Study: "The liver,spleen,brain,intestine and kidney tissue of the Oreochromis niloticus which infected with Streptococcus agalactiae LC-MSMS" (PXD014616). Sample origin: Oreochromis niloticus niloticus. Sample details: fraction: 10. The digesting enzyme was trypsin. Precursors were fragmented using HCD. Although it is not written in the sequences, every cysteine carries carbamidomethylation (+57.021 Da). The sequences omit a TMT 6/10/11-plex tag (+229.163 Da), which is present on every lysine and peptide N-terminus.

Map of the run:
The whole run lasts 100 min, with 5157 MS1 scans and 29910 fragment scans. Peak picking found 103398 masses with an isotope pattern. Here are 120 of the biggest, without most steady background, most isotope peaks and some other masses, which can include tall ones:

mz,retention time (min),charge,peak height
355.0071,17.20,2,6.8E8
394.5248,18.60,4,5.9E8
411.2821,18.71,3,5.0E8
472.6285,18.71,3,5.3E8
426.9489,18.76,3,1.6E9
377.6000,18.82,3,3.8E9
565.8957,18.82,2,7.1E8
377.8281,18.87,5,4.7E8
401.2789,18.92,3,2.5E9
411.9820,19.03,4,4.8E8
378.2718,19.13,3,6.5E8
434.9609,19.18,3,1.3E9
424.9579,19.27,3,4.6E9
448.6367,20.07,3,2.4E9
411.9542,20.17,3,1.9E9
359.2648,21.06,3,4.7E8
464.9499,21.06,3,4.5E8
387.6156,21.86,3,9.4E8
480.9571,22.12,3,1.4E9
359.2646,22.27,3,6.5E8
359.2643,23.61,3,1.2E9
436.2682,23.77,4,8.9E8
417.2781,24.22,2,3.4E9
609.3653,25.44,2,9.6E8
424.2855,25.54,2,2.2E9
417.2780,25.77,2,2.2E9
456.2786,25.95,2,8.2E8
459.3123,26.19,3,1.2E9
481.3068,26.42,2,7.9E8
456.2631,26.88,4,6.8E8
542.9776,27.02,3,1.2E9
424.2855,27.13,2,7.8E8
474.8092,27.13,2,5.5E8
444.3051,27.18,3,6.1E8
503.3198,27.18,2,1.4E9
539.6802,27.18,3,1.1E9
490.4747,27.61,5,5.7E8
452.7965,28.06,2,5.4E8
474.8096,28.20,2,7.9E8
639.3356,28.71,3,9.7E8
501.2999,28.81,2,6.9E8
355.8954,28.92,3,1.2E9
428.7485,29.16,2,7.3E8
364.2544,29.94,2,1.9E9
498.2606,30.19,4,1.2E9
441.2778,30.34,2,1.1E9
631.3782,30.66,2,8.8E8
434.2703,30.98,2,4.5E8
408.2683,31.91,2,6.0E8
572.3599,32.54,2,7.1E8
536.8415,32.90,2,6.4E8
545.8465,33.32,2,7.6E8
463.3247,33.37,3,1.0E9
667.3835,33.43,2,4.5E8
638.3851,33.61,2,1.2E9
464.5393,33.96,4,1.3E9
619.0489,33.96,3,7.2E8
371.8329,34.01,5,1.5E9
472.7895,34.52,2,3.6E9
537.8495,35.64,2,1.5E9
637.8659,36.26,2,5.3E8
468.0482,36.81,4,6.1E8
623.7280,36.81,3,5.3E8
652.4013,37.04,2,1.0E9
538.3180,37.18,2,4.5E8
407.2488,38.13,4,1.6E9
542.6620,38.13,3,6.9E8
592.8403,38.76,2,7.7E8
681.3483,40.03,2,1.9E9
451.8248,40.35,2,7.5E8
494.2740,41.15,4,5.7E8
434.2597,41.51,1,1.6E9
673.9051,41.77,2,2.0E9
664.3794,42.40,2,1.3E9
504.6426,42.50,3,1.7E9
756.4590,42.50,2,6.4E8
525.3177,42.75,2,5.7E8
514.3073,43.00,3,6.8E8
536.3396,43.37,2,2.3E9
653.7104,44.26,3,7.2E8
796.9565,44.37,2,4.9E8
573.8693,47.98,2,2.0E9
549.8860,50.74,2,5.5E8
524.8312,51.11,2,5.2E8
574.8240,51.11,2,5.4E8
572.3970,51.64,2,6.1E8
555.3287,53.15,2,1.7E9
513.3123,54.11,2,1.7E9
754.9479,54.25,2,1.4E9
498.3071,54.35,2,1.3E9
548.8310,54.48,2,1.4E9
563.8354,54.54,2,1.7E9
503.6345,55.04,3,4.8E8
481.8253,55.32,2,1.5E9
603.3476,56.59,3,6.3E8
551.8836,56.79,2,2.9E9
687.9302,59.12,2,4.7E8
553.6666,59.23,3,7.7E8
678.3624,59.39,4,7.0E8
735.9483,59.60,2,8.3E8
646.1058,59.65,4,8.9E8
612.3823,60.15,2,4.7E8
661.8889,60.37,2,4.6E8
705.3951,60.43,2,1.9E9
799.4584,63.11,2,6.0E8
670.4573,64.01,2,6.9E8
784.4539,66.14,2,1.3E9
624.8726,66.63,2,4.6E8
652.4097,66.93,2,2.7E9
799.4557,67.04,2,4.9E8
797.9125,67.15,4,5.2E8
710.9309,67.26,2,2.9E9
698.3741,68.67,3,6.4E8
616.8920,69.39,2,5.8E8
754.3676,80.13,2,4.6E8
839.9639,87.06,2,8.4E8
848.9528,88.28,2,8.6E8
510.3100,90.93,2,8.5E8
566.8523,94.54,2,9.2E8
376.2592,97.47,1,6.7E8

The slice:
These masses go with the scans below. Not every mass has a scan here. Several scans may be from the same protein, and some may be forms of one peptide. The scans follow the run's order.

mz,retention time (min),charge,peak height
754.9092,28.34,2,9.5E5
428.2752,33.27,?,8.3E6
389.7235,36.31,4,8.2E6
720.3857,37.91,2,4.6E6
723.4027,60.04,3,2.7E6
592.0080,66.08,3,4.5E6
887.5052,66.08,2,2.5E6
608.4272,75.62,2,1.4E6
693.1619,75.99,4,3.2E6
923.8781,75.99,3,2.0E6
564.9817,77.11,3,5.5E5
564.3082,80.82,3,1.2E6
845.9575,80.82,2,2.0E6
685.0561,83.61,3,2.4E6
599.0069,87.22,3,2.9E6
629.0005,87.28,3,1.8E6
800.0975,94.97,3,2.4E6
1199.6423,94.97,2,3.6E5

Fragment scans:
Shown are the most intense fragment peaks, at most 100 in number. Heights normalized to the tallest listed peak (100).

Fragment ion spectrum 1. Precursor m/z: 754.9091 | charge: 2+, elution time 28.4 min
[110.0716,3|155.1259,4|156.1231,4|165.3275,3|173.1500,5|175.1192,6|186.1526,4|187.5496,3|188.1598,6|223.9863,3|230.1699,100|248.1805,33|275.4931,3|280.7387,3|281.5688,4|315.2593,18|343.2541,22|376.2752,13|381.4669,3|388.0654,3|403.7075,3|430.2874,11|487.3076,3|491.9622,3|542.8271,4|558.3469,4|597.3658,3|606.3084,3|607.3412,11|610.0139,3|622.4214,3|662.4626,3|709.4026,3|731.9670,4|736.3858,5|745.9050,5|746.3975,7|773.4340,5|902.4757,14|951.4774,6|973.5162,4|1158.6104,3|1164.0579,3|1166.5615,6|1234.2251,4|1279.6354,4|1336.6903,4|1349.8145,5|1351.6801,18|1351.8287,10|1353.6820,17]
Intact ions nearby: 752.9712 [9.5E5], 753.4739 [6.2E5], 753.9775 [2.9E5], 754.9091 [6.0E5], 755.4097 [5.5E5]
Peak annotations:
- intact tag, 230.1699
- a1, 315.2593
- b1, 343.2541
- y1, 376.2752
- b2, 430.2874
- b3, 558.3469
- y3, 607.3412
- y4, 736.3858
- parent-H2O(2+), 745.9050
- parent-NH3(2+), 746.3975
- b5, 773.4340
- b6, 902.4757
- y6, 951.4774
- b7, 973.5162
- y8, 1166.5615
Ranked matches:
1. LSQSQEACK (99%)

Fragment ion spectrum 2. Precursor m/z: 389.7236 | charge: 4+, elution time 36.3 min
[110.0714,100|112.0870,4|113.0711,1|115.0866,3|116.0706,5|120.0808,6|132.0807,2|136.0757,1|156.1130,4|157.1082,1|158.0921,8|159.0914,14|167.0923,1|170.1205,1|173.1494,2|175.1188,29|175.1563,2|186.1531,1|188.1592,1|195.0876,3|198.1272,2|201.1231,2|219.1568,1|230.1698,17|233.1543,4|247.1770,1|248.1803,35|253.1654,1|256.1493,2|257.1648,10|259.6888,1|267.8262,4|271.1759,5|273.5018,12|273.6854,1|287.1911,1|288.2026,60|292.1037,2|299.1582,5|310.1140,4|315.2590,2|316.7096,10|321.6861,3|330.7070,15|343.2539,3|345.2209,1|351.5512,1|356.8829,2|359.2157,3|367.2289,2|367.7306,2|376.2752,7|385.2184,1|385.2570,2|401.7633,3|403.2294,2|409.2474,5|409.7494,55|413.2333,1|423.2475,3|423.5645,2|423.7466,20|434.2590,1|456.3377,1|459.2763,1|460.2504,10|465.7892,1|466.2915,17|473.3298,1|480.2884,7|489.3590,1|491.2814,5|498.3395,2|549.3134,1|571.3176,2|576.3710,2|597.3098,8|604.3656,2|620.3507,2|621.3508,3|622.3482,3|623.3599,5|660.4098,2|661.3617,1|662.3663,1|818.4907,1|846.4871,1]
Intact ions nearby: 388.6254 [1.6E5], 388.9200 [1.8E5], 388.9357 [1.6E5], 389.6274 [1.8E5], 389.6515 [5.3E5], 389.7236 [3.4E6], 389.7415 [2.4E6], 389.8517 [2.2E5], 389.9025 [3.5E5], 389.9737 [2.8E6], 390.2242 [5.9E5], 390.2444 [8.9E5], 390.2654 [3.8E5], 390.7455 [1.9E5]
Peak annotations: -
Ranked matches: none found

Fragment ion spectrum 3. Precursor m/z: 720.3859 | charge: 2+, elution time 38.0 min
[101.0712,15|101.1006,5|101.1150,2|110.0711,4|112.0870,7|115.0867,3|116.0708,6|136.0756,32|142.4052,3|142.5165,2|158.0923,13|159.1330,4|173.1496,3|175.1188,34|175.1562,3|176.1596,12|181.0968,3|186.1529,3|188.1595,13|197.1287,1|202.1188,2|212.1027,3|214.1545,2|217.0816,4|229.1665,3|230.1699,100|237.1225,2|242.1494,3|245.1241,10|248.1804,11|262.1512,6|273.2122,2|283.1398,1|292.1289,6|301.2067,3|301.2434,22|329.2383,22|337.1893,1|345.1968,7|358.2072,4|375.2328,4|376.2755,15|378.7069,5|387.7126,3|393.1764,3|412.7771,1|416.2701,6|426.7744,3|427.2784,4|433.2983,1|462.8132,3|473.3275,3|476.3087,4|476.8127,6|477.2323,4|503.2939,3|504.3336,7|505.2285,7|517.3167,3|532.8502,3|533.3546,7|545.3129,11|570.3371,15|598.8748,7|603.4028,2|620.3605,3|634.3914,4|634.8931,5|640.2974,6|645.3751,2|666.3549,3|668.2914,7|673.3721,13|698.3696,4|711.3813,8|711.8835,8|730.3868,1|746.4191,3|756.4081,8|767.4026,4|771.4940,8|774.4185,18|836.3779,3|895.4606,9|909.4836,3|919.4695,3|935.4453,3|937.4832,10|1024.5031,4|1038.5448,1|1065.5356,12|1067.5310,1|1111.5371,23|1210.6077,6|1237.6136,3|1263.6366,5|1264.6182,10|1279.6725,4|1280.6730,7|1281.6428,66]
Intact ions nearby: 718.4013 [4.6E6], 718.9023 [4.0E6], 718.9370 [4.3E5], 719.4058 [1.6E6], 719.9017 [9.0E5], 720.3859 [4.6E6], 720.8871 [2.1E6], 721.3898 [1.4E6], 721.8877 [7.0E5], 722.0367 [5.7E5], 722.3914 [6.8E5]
Peak annotations:
- Imm-Q, 101.0712
- Imm-R-NH3, 112.0870
- Imm-Y, 136.0756
- y1-NH3, 158.0923
- y1, 175.1188
- intact tag, 230.1699
- y2-NH3, 245.1241
- y2, 262.1512
- a1, 301.2434
- b1, 329.2383
- y3-NH3, 358.2072
- y3, 375.2328
- internal QTY, 393.1764
- b2, 416.2701
- y4, 503.2939
- a3, 517.3167
- b3, 545.3129
- a4, 645.3751
- y5, 666.3549
- b4, 673.3721
- parent-H2O(2+), 711.3813
- parent-H2O(2+) isotope, 711.8835
- a5, 746.4191
- b5-H2O, 756.4081
- y6, 767.4026
- b5, 774.4185
- y7, 895.4606
- a6, 909.4836
- b6-H2O, 919.4695
- b6, 937.4832
- y8, 1024.5031
- b7, 1065.5356
- y9, 1111.5371
Ranked matches:
1. VSEQTYQLSR (99%)
Looks chimeric with: DCYPAVQK [z=2] - y1 376.2755, y2 504.3336, b2 505.2285, y3 603.4028, b3 668.2914, y5 771.4940, b5 836.3779, b6 935.4453

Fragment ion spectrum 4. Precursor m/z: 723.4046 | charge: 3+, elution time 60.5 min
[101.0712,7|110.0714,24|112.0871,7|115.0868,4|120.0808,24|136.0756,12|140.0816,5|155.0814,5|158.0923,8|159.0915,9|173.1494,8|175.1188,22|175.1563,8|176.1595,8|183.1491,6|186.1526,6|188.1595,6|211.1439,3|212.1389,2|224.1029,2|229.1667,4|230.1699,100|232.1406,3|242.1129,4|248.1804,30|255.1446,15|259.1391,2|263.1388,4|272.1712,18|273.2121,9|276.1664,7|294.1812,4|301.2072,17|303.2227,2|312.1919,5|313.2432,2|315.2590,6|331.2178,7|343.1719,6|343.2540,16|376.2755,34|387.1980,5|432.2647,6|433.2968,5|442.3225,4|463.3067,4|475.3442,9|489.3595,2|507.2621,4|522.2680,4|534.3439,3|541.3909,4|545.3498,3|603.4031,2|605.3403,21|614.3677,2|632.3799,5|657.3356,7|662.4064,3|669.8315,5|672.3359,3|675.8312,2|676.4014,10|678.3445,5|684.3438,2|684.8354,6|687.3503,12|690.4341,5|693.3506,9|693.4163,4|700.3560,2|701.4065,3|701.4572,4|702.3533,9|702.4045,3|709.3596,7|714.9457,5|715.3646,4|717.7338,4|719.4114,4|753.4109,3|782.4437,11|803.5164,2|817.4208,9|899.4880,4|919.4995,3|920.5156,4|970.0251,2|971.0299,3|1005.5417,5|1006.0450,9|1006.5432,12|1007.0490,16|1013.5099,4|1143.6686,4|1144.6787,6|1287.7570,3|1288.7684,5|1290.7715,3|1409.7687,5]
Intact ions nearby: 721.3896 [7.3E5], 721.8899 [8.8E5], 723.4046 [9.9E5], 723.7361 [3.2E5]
Peak annotations:
- Imm-Q, 101.0712
- Imm-R-NH3, 112.0871
- Imm-F, 120.0808
- y1-NH3, 158.0923
- y1, 175.1188
- intact tag, 230.1699
- y2-NH3, 255.1446
- y2, 272.1712
- a1, 303.2227
- b1, 331.2178
- b2, 432.2647
- b3, 545.3498
- y5, 605.3403
- b4-H2O, 614.3677
- b4, 632.3799
- b8(2+), 676.4014
- b5-H2O, 701.4065
- y6-H2O, 702.3533
- parent-NH3(3+), 717.7338
- b5, 719.4114
- b10(2+), 782.4437
- y7, 817.4208
- b12(2+), 899.4880
- y14(2+), 919.4995
Ranked matches:
1. TTLSSFQKPDFSVPR (99%)

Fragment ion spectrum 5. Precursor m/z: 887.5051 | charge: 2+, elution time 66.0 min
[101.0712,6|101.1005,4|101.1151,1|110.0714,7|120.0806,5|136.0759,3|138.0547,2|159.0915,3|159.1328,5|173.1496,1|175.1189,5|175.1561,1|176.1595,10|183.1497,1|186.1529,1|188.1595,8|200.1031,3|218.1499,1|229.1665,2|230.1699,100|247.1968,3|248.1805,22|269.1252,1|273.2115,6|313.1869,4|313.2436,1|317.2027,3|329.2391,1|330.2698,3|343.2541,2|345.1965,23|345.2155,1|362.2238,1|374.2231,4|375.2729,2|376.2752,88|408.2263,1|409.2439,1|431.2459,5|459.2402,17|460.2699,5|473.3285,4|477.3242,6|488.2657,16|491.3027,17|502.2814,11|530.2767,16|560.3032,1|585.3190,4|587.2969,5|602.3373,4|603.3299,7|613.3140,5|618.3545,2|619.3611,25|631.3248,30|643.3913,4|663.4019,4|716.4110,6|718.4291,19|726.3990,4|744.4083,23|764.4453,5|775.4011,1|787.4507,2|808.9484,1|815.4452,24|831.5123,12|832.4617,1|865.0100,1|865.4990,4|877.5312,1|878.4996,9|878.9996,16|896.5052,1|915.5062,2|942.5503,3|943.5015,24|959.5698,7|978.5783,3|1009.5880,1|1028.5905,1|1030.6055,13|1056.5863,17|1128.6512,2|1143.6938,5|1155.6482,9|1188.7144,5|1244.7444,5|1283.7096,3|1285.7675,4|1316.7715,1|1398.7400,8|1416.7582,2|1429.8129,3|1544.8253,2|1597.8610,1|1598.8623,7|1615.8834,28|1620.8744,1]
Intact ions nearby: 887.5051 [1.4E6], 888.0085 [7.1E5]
Peak annotations:
- Imm-Q, 101.0712
- internal AQ, 200.1031
- intact tag, 230.1699
- internal LAQ, 313.1869
- a1, 317.2027
- b1, 345.1965
- y1, 376.2752
- a2, 431.2459
- b2, 459.2402
- y2, 491.3027
- a3, 502.2814
- b3, 530.2767
- y3-NH3, 602.3373
- a4, 603.3299
- b4-H2O, 613.3140
- y3, 619.3611
- b4, 631.3248
- a5, 716.4110
- y4, 718.4291
- b5-H2O, 726.3990
- b5, 744.4083
- a6, 787.4507
- b6, 815.4452
- y5, 831.5123
- parent-H2O(2+), 878.4996
- parent-NH3(2+), 878.9996
- a7, 915.5062
- y6-NH3, 942.5503
- b7, 943.5015
- y6, 959.5698
- a8, 1028.5905
- y7, 1030.6055
- b8, 1056.5863
- y8, 1143.6938
- b9, 1155.6482
- y9, 1244.7444
- b10, 1283.7096
- b11, 1398.7400
- y11, 1429.8129
Ranked matches:
1. DNATLAQLVQDK (99%)

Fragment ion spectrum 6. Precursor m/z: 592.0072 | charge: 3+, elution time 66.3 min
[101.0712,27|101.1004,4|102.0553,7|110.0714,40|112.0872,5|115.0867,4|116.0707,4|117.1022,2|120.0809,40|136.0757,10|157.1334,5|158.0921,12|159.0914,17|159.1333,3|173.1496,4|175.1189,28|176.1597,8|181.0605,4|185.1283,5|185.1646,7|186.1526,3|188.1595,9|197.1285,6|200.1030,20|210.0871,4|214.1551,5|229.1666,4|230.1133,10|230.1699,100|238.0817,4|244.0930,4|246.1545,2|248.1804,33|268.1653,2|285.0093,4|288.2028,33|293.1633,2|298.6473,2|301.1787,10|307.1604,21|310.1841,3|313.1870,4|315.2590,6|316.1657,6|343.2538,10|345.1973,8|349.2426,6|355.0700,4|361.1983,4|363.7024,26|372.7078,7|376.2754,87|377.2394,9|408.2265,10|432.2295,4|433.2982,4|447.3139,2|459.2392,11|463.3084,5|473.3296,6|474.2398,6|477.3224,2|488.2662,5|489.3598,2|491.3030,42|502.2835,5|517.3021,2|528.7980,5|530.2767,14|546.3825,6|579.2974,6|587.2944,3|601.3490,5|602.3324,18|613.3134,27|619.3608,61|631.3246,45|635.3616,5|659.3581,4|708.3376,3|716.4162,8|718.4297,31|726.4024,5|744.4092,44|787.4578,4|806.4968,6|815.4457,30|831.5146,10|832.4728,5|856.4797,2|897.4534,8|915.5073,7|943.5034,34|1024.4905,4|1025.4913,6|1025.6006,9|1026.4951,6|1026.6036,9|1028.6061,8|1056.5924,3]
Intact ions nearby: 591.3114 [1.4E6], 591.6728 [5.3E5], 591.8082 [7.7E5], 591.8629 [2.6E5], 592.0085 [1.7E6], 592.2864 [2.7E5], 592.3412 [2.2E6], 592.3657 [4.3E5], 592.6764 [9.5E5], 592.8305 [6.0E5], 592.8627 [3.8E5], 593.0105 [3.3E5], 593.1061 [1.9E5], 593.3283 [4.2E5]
Same neutral mass as scan 5, in a different charge state and at about the same time. Recurring here: scan 5's b6, b7, b8, y1, y2, y3, y4 and y5.
Peak annotations:
- Imm-Q, 101.0712
- intact tag, 230.1699
- y2(2+), 246.1545
- y3-H2O(2+), 301.1787
- y3(2+), 310.1841
- internal LAQ, 313.1870
- b1, 345.1973
- y1, 376.2754
- b2, 459.2392
- y2, 491.3030
- a3, 502.2835
- b3, 530.2767
- y3-H2O, 601.3490
- y3-NH3, 602.3324
- b4-H2O, 613.3134
- y3, 619.3608
- b4, 631.3246
- a5, 716.4162
- y4, 718.4297
- b5-H2O, 726.4024
- b5, 744.4092
- b6, 815.4457
- y5, 831.5146
- a7, 915.5073
- b7, 943.5034
- b8, 1056.5924
Ranked matches:
1. DNATLAQLVQDK (99%)

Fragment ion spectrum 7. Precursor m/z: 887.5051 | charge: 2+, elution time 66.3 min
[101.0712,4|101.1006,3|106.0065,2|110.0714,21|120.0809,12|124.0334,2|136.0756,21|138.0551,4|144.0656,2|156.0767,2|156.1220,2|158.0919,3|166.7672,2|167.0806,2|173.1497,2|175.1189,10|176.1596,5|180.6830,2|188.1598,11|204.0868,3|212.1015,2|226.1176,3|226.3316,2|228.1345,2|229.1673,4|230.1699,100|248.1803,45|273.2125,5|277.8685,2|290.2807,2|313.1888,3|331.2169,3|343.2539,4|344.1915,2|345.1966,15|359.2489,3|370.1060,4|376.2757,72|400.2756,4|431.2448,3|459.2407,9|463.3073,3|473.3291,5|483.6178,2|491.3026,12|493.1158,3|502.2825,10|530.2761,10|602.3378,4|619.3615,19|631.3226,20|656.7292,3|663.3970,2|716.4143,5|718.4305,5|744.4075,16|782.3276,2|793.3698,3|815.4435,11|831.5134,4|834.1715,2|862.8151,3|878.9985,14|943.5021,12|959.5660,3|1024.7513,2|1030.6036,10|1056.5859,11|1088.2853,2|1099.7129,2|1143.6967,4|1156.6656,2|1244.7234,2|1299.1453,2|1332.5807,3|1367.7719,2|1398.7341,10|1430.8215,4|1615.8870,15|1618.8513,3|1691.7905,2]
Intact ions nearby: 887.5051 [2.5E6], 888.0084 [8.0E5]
The same precursor as scan 5 and at about the same time. Shared peaks include that scan's y2, y3, y4, y5, y6, y7, y8 and y9.
Peak annotations:
- Imm-Q, 101.0712
- internal VQ, 228.1345
- intact tag, 230.1699
- internal LAQ, 313.1888
- b1, 345.1966
- y1-NH3, 359.2489
- y1, 376.2757
- a2, 431.2448
- b2, 459.2407
- y2, 491.3026
- a3, 502.2825
- b3, 530.2761
- y3-NH3, 602.3378
- y3, 619.3615
- b4, 631.3226
- a5, 716.4143
- y4, 718.4305
- b5, 744.4075
- b6, 815.4435
- y5, 831.5134
- parent-NH3(2+), 878.9985
- b7, 943.5021
- y6, 959.5660
- y7, 1030.6036
- b8, 1056.5859
- y8, 1143.6967
- y9, 1244.7234
- b11, 1398.7341
Ranked matches:
1. DNATLAQLVQDK (99%)

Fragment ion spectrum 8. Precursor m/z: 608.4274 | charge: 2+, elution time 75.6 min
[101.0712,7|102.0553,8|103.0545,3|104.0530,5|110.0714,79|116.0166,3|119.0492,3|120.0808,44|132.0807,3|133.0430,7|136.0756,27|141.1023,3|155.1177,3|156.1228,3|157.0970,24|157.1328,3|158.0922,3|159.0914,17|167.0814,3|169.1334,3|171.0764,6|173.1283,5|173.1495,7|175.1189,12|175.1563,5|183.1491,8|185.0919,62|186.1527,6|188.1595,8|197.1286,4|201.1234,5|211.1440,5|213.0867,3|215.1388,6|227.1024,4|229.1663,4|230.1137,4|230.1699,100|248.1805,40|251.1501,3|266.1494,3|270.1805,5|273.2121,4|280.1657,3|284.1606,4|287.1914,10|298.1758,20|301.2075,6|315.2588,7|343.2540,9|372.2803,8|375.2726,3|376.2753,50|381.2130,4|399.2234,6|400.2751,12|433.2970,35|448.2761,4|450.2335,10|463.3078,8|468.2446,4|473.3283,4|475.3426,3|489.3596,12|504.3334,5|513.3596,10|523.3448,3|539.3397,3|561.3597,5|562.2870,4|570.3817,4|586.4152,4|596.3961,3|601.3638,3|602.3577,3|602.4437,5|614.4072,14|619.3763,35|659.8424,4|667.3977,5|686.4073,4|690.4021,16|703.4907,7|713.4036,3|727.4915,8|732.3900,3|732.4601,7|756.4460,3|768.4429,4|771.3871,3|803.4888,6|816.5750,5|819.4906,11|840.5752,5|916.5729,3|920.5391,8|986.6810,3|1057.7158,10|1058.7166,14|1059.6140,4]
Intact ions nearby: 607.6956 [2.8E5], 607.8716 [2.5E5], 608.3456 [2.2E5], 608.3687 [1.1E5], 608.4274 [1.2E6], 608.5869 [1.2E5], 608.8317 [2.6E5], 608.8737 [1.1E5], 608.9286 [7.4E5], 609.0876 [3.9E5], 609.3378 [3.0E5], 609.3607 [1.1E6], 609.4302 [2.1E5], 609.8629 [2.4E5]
Peak annotations:
- intact tag, 230.1699
- b1, 287.1914
- a2, 372.2803
- y1, 376.2753
- b2, 400.2751
- y2, 489.3596
- b3, 513.3596
- a4, 586.4152
- b4-H2O, 596.3961
- y3, 602.4437
- b4, 614.4072
- y4, 703.4907
- b5, 727.4915
- y5, 816.5750
- b6, 840.5752
Ranked matches:
1. GLLTLLK (75%)
2. GLLTILK (10%)
The sequence fits with Ile and with Leu.

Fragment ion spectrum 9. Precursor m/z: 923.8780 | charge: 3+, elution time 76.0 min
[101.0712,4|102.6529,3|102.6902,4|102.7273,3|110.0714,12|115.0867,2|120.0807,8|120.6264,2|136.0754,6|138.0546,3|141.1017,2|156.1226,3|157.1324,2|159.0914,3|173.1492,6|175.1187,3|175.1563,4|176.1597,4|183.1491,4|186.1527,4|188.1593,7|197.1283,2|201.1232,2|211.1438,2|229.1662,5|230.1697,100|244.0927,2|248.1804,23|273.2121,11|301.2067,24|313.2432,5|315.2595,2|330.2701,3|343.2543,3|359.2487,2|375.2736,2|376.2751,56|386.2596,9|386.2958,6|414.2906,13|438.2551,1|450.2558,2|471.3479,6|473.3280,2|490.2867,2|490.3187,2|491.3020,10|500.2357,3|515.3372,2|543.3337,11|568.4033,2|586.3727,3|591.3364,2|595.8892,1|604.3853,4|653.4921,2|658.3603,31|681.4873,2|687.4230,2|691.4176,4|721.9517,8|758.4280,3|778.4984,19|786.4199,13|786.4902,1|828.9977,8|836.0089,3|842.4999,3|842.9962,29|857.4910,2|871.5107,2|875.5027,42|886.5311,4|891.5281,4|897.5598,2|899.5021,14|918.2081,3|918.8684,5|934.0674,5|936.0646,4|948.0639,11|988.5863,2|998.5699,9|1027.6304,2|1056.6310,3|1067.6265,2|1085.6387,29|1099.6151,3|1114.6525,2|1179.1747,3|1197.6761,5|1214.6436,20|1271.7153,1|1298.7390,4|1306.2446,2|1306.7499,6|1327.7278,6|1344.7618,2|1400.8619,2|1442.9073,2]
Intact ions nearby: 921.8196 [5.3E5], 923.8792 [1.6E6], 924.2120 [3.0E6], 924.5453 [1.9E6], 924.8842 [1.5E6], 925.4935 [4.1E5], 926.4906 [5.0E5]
Peak annotations:
- Imm-Q, 101.0712
- internal PI-CO, 183.1491
- internal VT, 201.1232
- internal PI, 211.1438
- intact tag, 230.1697
- internal DQ, 244.0927
- a1, 273.2121
- b1, 301.2067
- y1-NH3, 359.2487
- y1, 376.2751
- a2, 386.2958
- b2, 414.2906
- y6(2+), 438.2551
- internal IK, 471.3479
- y2, 491.3020
- internal PSSID, 500.2357
- a3, 515.3372
- b3, 543.3337
- internal IKP, 568.4033
- y3-H2O, 586.3727
- y3, 604.3853
- b4, 658.3603
- internal IKPI, 681.4873
- internal TDIK, 687.4230
- y4, 691.4176
- y9(2+), 721.9517
- a5, 758.4280
- y10(2+), 778.4984
- b5, 786.4199
- y11(2+), 836.0089
- b11(2+), 842.9962
- y6-H2O, 857.4910
- a6, 871.5107
- y6, 875.5027
- y12(2+), 886.5311
- b12(2+), 891.5281
- b6, 899.5021
- parent-NH3(3+), 918.2081
- y13(2+), 936.0646
- b13(2+), 948.0639
- y7, 988.5863
- b7, 998.5699
- y15(2+), 1056.6310
- y8-H2O, 1067.6265
- y8, 1085.6387
- b8, 1099.6151
- b18(2+), 1197.6761
- b9, 1214.6436
- b10, 1327.7278
- y9, 1442.9073
Ranked matches:
1. AIEDQLVTDIKPIPSSIDK (99%)

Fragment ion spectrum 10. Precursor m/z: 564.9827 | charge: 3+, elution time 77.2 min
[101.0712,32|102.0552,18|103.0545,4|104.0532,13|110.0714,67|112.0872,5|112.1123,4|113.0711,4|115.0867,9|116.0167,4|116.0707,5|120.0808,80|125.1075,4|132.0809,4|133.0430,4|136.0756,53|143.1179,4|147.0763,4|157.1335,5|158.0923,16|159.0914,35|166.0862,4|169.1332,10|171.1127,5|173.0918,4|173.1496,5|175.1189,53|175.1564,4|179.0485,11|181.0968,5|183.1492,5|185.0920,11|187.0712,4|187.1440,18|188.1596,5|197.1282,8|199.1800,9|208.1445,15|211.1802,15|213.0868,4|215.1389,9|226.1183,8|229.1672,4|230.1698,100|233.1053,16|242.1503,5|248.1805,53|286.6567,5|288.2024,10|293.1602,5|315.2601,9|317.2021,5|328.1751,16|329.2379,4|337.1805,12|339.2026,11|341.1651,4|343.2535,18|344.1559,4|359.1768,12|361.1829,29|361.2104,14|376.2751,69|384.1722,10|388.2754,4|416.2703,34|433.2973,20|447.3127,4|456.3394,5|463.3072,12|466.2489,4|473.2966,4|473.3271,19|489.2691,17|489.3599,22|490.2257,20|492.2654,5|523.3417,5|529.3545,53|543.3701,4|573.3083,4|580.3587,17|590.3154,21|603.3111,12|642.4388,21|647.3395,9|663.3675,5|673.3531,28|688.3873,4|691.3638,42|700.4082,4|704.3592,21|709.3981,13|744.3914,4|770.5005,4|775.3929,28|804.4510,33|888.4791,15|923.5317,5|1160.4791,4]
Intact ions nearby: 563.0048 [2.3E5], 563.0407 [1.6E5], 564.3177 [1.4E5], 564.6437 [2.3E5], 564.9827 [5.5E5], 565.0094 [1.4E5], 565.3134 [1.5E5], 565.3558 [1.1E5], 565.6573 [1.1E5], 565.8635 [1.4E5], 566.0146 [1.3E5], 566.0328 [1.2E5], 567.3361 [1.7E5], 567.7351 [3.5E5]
Peak annotations:
- Imm-Q, 101.0712
- Imm-E, 102.0552
- Imm-M, 104.0532
- Imm-R-NH3, 112.0872
- y1-NH3, 158.0923
- y1, 175.1189
- y3(2+), 181.0968
- intact tag, 230.1698
- y3-NH3, 344.1559
- y3, 361.1829
- b1, 361.2104
- b2, 489.2691
- y4, 490.2257
- b3, 590.3154
- y5, 603.3111
- a4, 663.3675
- b4-H2O, 673.3531
- b4, 691.3638
- y6, 704.3592
- y7, 775.3929
- b5, 804.4510
- y8, 888.4791
Ranked matches:
1. MQTTIIATLEGER via the M+1 peak (99%)

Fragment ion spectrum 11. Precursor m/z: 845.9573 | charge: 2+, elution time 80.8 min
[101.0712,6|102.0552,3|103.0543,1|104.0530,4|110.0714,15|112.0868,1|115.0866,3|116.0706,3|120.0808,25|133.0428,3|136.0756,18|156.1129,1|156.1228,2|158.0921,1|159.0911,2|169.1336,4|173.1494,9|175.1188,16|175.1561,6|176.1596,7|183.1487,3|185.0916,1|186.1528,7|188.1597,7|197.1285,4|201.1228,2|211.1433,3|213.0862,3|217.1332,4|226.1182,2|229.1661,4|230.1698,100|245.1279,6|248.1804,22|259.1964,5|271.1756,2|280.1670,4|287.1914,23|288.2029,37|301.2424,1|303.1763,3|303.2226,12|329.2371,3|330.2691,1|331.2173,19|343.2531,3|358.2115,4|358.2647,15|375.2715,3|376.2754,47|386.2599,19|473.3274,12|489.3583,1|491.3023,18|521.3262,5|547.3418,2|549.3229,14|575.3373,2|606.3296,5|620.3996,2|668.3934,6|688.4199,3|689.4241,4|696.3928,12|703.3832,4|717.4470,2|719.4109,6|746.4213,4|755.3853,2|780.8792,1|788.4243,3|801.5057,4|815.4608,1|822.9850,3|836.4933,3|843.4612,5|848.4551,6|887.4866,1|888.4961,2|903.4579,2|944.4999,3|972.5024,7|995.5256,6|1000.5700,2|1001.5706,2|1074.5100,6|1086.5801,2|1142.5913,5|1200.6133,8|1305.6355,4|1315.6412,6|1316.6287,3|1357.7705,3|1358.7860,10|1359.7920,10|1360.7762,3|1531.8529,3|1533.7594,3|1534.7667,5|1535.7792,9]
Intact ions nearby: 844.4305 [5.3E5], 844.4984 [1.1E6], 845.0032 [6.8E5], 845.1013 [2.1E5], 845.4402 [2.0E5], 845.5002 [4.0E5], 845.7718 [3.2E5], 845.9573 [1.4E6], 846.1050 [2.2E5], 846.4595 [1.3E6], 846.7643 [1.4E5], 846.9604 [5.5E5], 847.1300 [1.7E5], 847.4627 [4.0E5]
Peak annotations:
- Imm-E, 102.0552
- Imm-F, 120.0808
- Imm-Y, 136.0756
- intact tag, 230.1698
- a1, 259.1964
- b1, 287.1914
- a2, 358.2647
- y1, 376.2754
- b2, 386.2599
- y2, 491.3023
- a3, 521.3262
- b3, 549.3229
- y3, 606.3296
- a4, 668.3934
- b4, 696.3928
- y4, 719.4109
- a5, 815.4608
- b5, 843.4612
- y5, 848.4551
- b6, 972.5024
- y6, 995.5256
- y7, 1142.5913
- b8, 1200.6133
- b9, 1315.6412
Ranked matches:
1. GVYFFELDDK (99%)
Looks chimeric with: TPFLLVGTQVDLR [z=2] - y1 175.1188, y2 288.2029, b3 575.3373, b4 688.4199, y7 788.4243, b5 801.5057

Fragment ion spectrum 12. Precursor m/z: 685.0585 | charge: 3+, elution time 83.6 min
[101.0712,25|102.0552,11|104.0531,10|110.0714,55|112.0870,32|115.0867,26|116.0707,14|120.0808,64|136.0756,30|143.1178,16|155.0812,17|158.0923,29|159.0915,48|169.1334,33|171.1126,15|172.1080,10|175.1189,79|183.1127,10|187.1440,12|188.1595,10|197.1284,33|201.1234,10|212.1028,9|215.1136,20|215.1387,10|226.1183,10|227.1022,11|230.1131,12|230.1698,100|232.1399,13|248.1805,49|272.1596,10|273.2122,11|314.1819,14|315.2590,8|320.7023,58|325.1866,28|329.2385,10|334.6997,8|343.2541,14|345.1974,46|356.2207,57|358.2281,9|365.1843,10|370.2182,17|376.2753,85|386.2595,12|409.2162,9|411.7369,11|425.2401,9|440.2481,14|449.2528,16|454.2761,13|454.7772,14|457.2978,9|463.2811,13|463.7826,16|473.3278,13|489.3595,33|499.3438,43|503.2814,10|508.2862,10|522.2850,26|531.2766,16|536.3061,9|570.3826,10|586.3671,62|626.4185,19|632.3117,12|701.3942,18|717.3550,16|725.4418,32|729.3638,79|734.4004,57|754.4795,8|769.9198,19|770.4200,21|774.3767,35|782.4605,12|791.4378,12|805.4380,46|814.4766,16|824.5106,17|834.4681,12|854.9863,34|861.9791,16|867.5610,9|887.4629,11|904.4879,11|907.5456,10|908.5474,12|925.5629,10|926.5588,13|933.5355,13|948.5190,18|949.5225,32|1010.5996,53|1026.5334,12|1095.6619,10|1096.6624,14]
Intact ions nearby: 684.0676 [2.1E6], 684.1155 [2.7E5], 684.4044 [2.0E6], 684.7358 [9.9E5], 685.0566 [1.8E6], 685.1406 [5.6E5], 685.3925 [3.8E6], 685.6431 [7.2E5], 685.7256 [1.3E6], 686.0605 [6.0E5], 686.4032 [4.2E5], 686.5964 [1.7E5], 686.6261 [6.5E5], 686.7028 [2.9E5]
Peak annotations:
- Imm-R-NH3, 112.0870
- y1-NH3, 158.0923
- Imm-W, 159.0915
- y1, 175.1189
- y2-NH3, 215.1136
- intact tag, 230.1698
- y2, 232.1399
- y3-NH3, 314.1819
- b1, 345.1974
- internal PVID, 425.2401
- a2, 503.2814
- b6(2+), 522.2850
- b2, 531.2766
- y6, 586.3671
- y7, 701.3942
- b3, 717.3550
- b10(2+), 734.4004
- b11(2+), 769.9198
- b11(2+) isotope, 770.4200
- b4, 774.3767
- b12(2+), 805.4380
- y8, 814.4766
- y15(2+), 854.9863
- b13(2+), 861.9791
- b5, 887.4629
- y10, 1010.5996
- b6-NH3, 1026.5334
Ranked matches:
1. DWWGIRPVIDAAIVGR (99%)

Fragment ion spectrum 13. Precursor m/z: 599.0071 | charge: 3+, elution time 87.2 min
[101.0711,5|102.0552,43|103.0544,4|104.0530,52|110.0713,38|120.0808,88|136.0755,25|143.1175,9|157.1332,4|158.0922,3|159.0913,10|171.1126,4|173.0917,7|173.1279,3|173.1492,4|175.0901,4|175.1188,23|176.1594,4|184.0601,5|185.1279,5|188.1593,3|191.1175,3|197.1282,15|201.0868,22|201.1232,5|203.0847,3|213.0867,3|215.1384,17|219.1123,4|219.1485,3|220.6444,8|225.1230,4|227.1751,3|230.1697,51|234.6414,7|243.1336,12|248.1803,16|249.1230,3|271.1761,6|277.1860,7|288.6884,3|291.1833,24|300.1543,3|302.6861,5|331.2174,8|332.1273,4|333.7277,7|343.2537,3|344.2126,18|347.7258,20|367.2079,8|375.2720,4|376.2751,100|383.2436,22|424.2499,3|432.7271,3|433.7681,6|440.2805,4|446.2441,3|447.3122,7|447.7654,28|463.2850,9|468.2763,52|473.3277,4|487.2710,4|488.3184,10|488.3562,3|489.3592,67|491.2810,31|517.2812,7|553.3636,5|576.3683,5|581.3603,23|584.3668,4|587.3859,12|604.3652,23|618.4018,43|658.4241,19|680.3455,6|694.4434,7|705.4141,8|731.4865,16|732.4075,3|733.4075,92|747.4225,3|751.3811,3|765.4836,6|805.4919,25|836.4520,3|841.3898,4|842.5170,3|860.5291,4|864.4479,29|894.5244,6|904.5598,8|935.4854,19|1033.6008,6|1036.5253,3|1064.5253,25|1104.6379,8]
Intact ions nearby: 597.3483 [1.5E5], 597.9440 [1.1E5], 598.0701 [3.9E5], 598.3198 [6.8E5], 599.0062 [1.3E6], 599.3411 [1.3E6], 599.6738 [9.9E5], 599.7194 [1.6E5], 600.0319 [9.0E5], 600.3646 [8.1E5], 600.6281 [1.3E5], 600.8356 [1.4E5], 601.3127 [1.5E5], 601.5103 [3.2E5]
Peak annotations:
- Imm-E, 102.0552
- Imm-M, 104.0530
- Imm-F, 120.0808
- internal AE-CO, 173.0917
- internal MA-CO, 175.0901
- internal AE, 201.0868
- internal MA, 203.0847
- internal IE-CO, 215.1384
- internal IE-H2O, 225.1230
- intact tag, 230.1697
- internal IE, 243.1336
- internal EMA, 332.1273
- b1, 344.2126
- y1, 376.2751
- a2, 463.2850
- y2, 489.3592
- b2, 491.2810
- a3, 576.3683
- b3, 604.3652
- y3, 618.4018
- a4, 705.4141
- y4, 731.4865
- b4, 733.4075
- a5, 836.4520
- y5-H2O, 842.5170
- y5, 860.5291
- b5, 864.4479
- b6, 935.4854
- a7, 1036.5253
- b7, 1064.5253
Ranked matches:
1. NFIEMAELEIK (99%)

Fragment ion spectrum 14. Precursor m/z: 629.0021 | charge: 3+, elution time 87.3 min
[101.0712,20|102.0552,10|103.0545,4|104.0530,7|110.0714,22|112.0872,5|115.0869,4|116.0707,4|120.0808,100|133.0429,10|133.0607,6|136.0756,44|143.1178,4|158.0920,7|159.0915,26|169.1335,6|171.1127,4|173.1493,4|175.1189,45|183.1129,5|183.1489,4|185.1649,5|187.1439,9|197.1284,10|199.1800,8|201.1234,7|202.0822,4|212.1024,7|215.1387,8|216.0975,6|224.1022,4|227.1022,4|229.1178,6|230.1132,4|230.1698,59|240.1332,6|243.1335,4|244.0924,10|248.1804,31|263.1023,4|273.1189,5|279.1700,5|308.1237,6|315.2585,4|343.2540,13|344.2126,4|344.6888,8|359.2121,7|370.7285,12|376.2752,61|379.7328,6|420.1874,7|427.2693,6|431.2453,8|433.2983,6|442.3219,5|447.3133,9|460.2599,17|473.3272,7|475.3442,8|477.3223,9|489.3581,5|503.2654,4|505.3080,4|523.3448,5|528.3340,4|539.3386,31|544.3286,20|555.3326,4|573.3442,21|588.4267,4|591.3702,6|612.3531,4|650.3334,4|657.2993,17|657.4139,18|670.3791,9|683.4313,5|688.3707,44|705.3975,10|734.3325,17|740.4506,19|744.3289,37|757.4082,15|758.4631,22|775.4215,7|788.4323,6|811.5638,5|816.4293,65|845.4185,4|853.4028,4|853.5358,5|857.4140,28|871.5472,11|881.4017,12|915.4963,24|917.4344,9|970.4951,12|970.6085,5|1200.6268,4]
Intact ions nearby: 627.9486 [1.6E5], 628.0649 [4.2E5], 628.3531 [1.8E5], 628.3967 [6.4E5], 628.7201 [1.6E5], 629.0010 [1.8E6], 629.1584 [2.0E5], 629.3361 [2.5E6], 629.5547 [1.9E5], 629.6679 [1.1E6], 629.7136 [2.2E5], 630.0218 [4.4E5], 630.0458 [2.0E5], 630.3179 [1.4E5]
Peak annotations:
- Imm-Q, 101.0712
- Imm-E, 102.0552
- Imm-R-NH3, 112.0872
- Imm-F, 120.0808
- Imm-Y, 136.0756
- y1-NH3, 158.0920
- y1, 175.1189
- intact tag, 230.1698
- y2-NH3, 273.1189
- internal SGY, 308.1237
- b1, 359.2121
- y3-NH3, 420.1874
- b2, 460.2599
- b3-H2O, 555.3326
- b3, 573.3442
- y5, 657.2993
- b4, 688.3707
- y6, 744.3289
- a5, 788.4323
- b5, 816.4293
- y7, 857.4140
- b6, 915.4963
- y8, 970.4951
Ranked matches:
1. ETLDQVLLSGYFDR (99%)

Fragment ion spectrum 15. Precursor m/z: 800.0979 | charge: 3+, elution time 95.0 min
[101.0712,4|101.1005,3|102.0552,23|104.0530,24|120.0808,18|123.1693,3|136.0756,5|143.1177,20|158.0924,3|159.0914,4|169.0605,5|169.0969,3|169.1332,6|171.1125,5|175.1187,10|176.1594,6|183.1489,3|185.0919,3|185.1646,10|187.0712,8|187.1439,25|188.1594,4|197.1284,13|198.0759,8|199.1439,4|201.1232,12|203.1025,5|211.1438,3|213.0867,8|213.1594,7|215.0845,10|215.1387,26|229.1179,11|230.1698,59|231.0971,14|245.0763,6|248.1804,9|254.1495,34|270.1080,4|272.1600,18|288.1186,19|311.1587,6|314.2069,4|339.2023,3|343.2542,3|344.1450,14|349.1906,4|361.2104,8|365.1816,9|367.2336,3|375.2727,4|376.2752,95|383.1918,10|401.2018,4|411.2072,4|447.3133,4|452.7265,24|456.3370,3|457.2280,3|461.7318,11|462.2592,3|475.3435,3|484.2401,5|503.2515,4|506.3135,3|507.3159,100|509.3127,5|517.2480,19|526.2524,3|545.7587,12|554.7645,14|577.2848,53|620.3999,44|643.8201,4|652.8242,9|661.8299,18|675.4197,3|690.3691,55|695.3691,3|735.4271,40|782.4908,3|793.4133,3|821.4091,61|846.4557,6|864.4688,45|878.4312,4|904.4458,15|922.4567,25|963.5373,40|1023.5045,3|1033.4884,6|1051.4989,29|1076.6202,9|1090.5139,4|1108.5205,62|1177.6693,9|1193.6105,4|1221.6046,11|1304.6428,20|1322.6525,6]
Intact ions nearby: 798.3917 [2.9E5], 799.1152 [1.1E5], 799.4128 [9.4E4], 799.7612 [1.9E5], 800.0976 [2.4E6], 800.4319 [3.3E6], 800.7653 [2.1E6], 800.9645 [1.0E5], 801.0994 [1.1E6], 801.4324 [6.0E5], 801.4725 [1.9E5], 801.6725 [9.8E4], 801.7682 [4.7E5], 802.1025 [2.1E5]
Peak annotations:
- Imm-E, 102.0552
- Imm-M, 104.0530
- internal GI-CO, 143.1177
- internal EG-H2O, 169.0605
- internal GI, 171.1125
- internal IV-CO, 185.1646
- internal EG, 187.0712
- internal IT-CO, 187.1439
- internal IT-H2O, 197.1284
- internal DI-CO, 201.1232
- internal TE-CO, 203.1025
- internal TE-H2O, 213.0867
- internal IV, 213.1594
- internal IT, 215.1387
- internal DI, 229.1179
- intact tag, 230.1698
- internal TE, 231.0971
- internal ED, 245.0763
- internal GIT-H2O, 254.1495
- internal TEG-H2O, 270.1080
- internal GIT, 272.1600
- internal TEG, 288.1186
- internal TIV, 314.2069
- internal VED, 344.1450
- b1, 361.2104
- y1, 376.2752
- internal TEGI, 401.2018
- internal IVED, 457.2280
- b2, 462.2592
- y2, 507.3159
- b3, 577.2848
- y3, 620.3999
- b4, 690.3691
- y4, 735.4271
- a5, 793.4133
- b5, 821.4091
- y5-H2O, 846.4557
- y5, 864.4688
- b6-H2O, 904.4458
- b6, 922.4567
- y6, 963.5373
- a7, 1023.5045
- b7-H2O, 1033.4884
- b7, 1051.4989
- y7, 1076.6202
- b8-H2O, 1090.5139
- b8, 1108.5205
- y8, 1177.6693
- a9, 1193.6105
- b9, 1221.6046
- b10-H2O, 1304.6428
- b10, 1322.6525
Ranked matches:
1. MTDIMTEGITIVEDIMK (99%)

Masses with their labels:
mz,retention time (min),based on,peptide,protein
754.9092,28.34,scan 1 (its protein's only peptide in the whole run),LSQSQEACK,ccdc88b (rests on one peptide)
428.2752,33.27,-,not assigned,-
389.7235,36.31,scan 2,not assigned,-
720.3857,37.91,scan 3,VSEQTYQLSR,STXBP1
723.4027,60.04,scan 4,TTLSSFQKPDFSVPR,SNX5
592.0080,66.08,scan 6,DNATLAQLVQDK,STXBP1
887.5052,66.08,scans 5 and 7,DNATLAQLVQDK,STXBP1
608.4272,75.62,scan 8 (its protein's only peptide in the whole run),GLLTLLK (I or L uncertain),WASHC5 (rests on one peptide)
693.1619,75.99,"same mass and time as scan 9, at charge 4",AIEDQLVTDIKPIPSSIDK,RNA helicase (A0A669BW62)
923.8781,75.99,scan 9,AIEDQLVTDIKPIPSSIDK,RNA helicase (A0A669BW62)
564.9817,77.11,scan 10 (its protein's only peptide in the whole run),MQTTIIATLEGER via the M+1 peak,ccdc88b (rests on one peptide)
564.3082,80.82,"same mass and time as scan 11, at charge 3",GVYFFELDDK,vtnb
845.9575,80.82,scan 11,GVYFFELDDK,vtnb
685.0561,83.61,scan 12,DWWGIRPVIDAAIVGR,vtnb
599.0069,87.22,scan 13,NFIEMAELEIK,SNX5
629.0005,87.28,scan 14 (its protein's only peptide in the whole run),ETLDQVLLSGYFDR,CAPRIN1 (rests on one peptide)
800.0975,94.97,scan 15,MTDIMTEGITIVEDIMK,STXBP1
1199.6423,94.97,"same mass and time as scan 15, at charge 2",MTDIMTEGITIVEDIMK,STXBP1

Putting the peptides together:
- Scans 1 and 10: 2 peptides of Coiled-coil domain containing 88B (ccdc88b, A0A669D516). These scans cover residues 809-821 and 1150-1158 of its 1666 residues.
- Scans 3, 5, 6, 7 and 15: 3 peptides of Syntaxin-binding protein 1 (STXBP1, A0A669DEZ3). These scans cover residues 47-63, 197-208 and 511-520 of its 646 residues.
- Scans 4 and 13: 2 peptides of Sorting nexin (SNX5, A0A669DUI0). These scans cover residues 58-72 and 380-390 of its 409 residues.
- Scans 11 and 12: 2 peptides of Vitronectin b (vtnb, A0A669CHV9). These scans cover residues 135-144 and 301-316 of its 437 residues.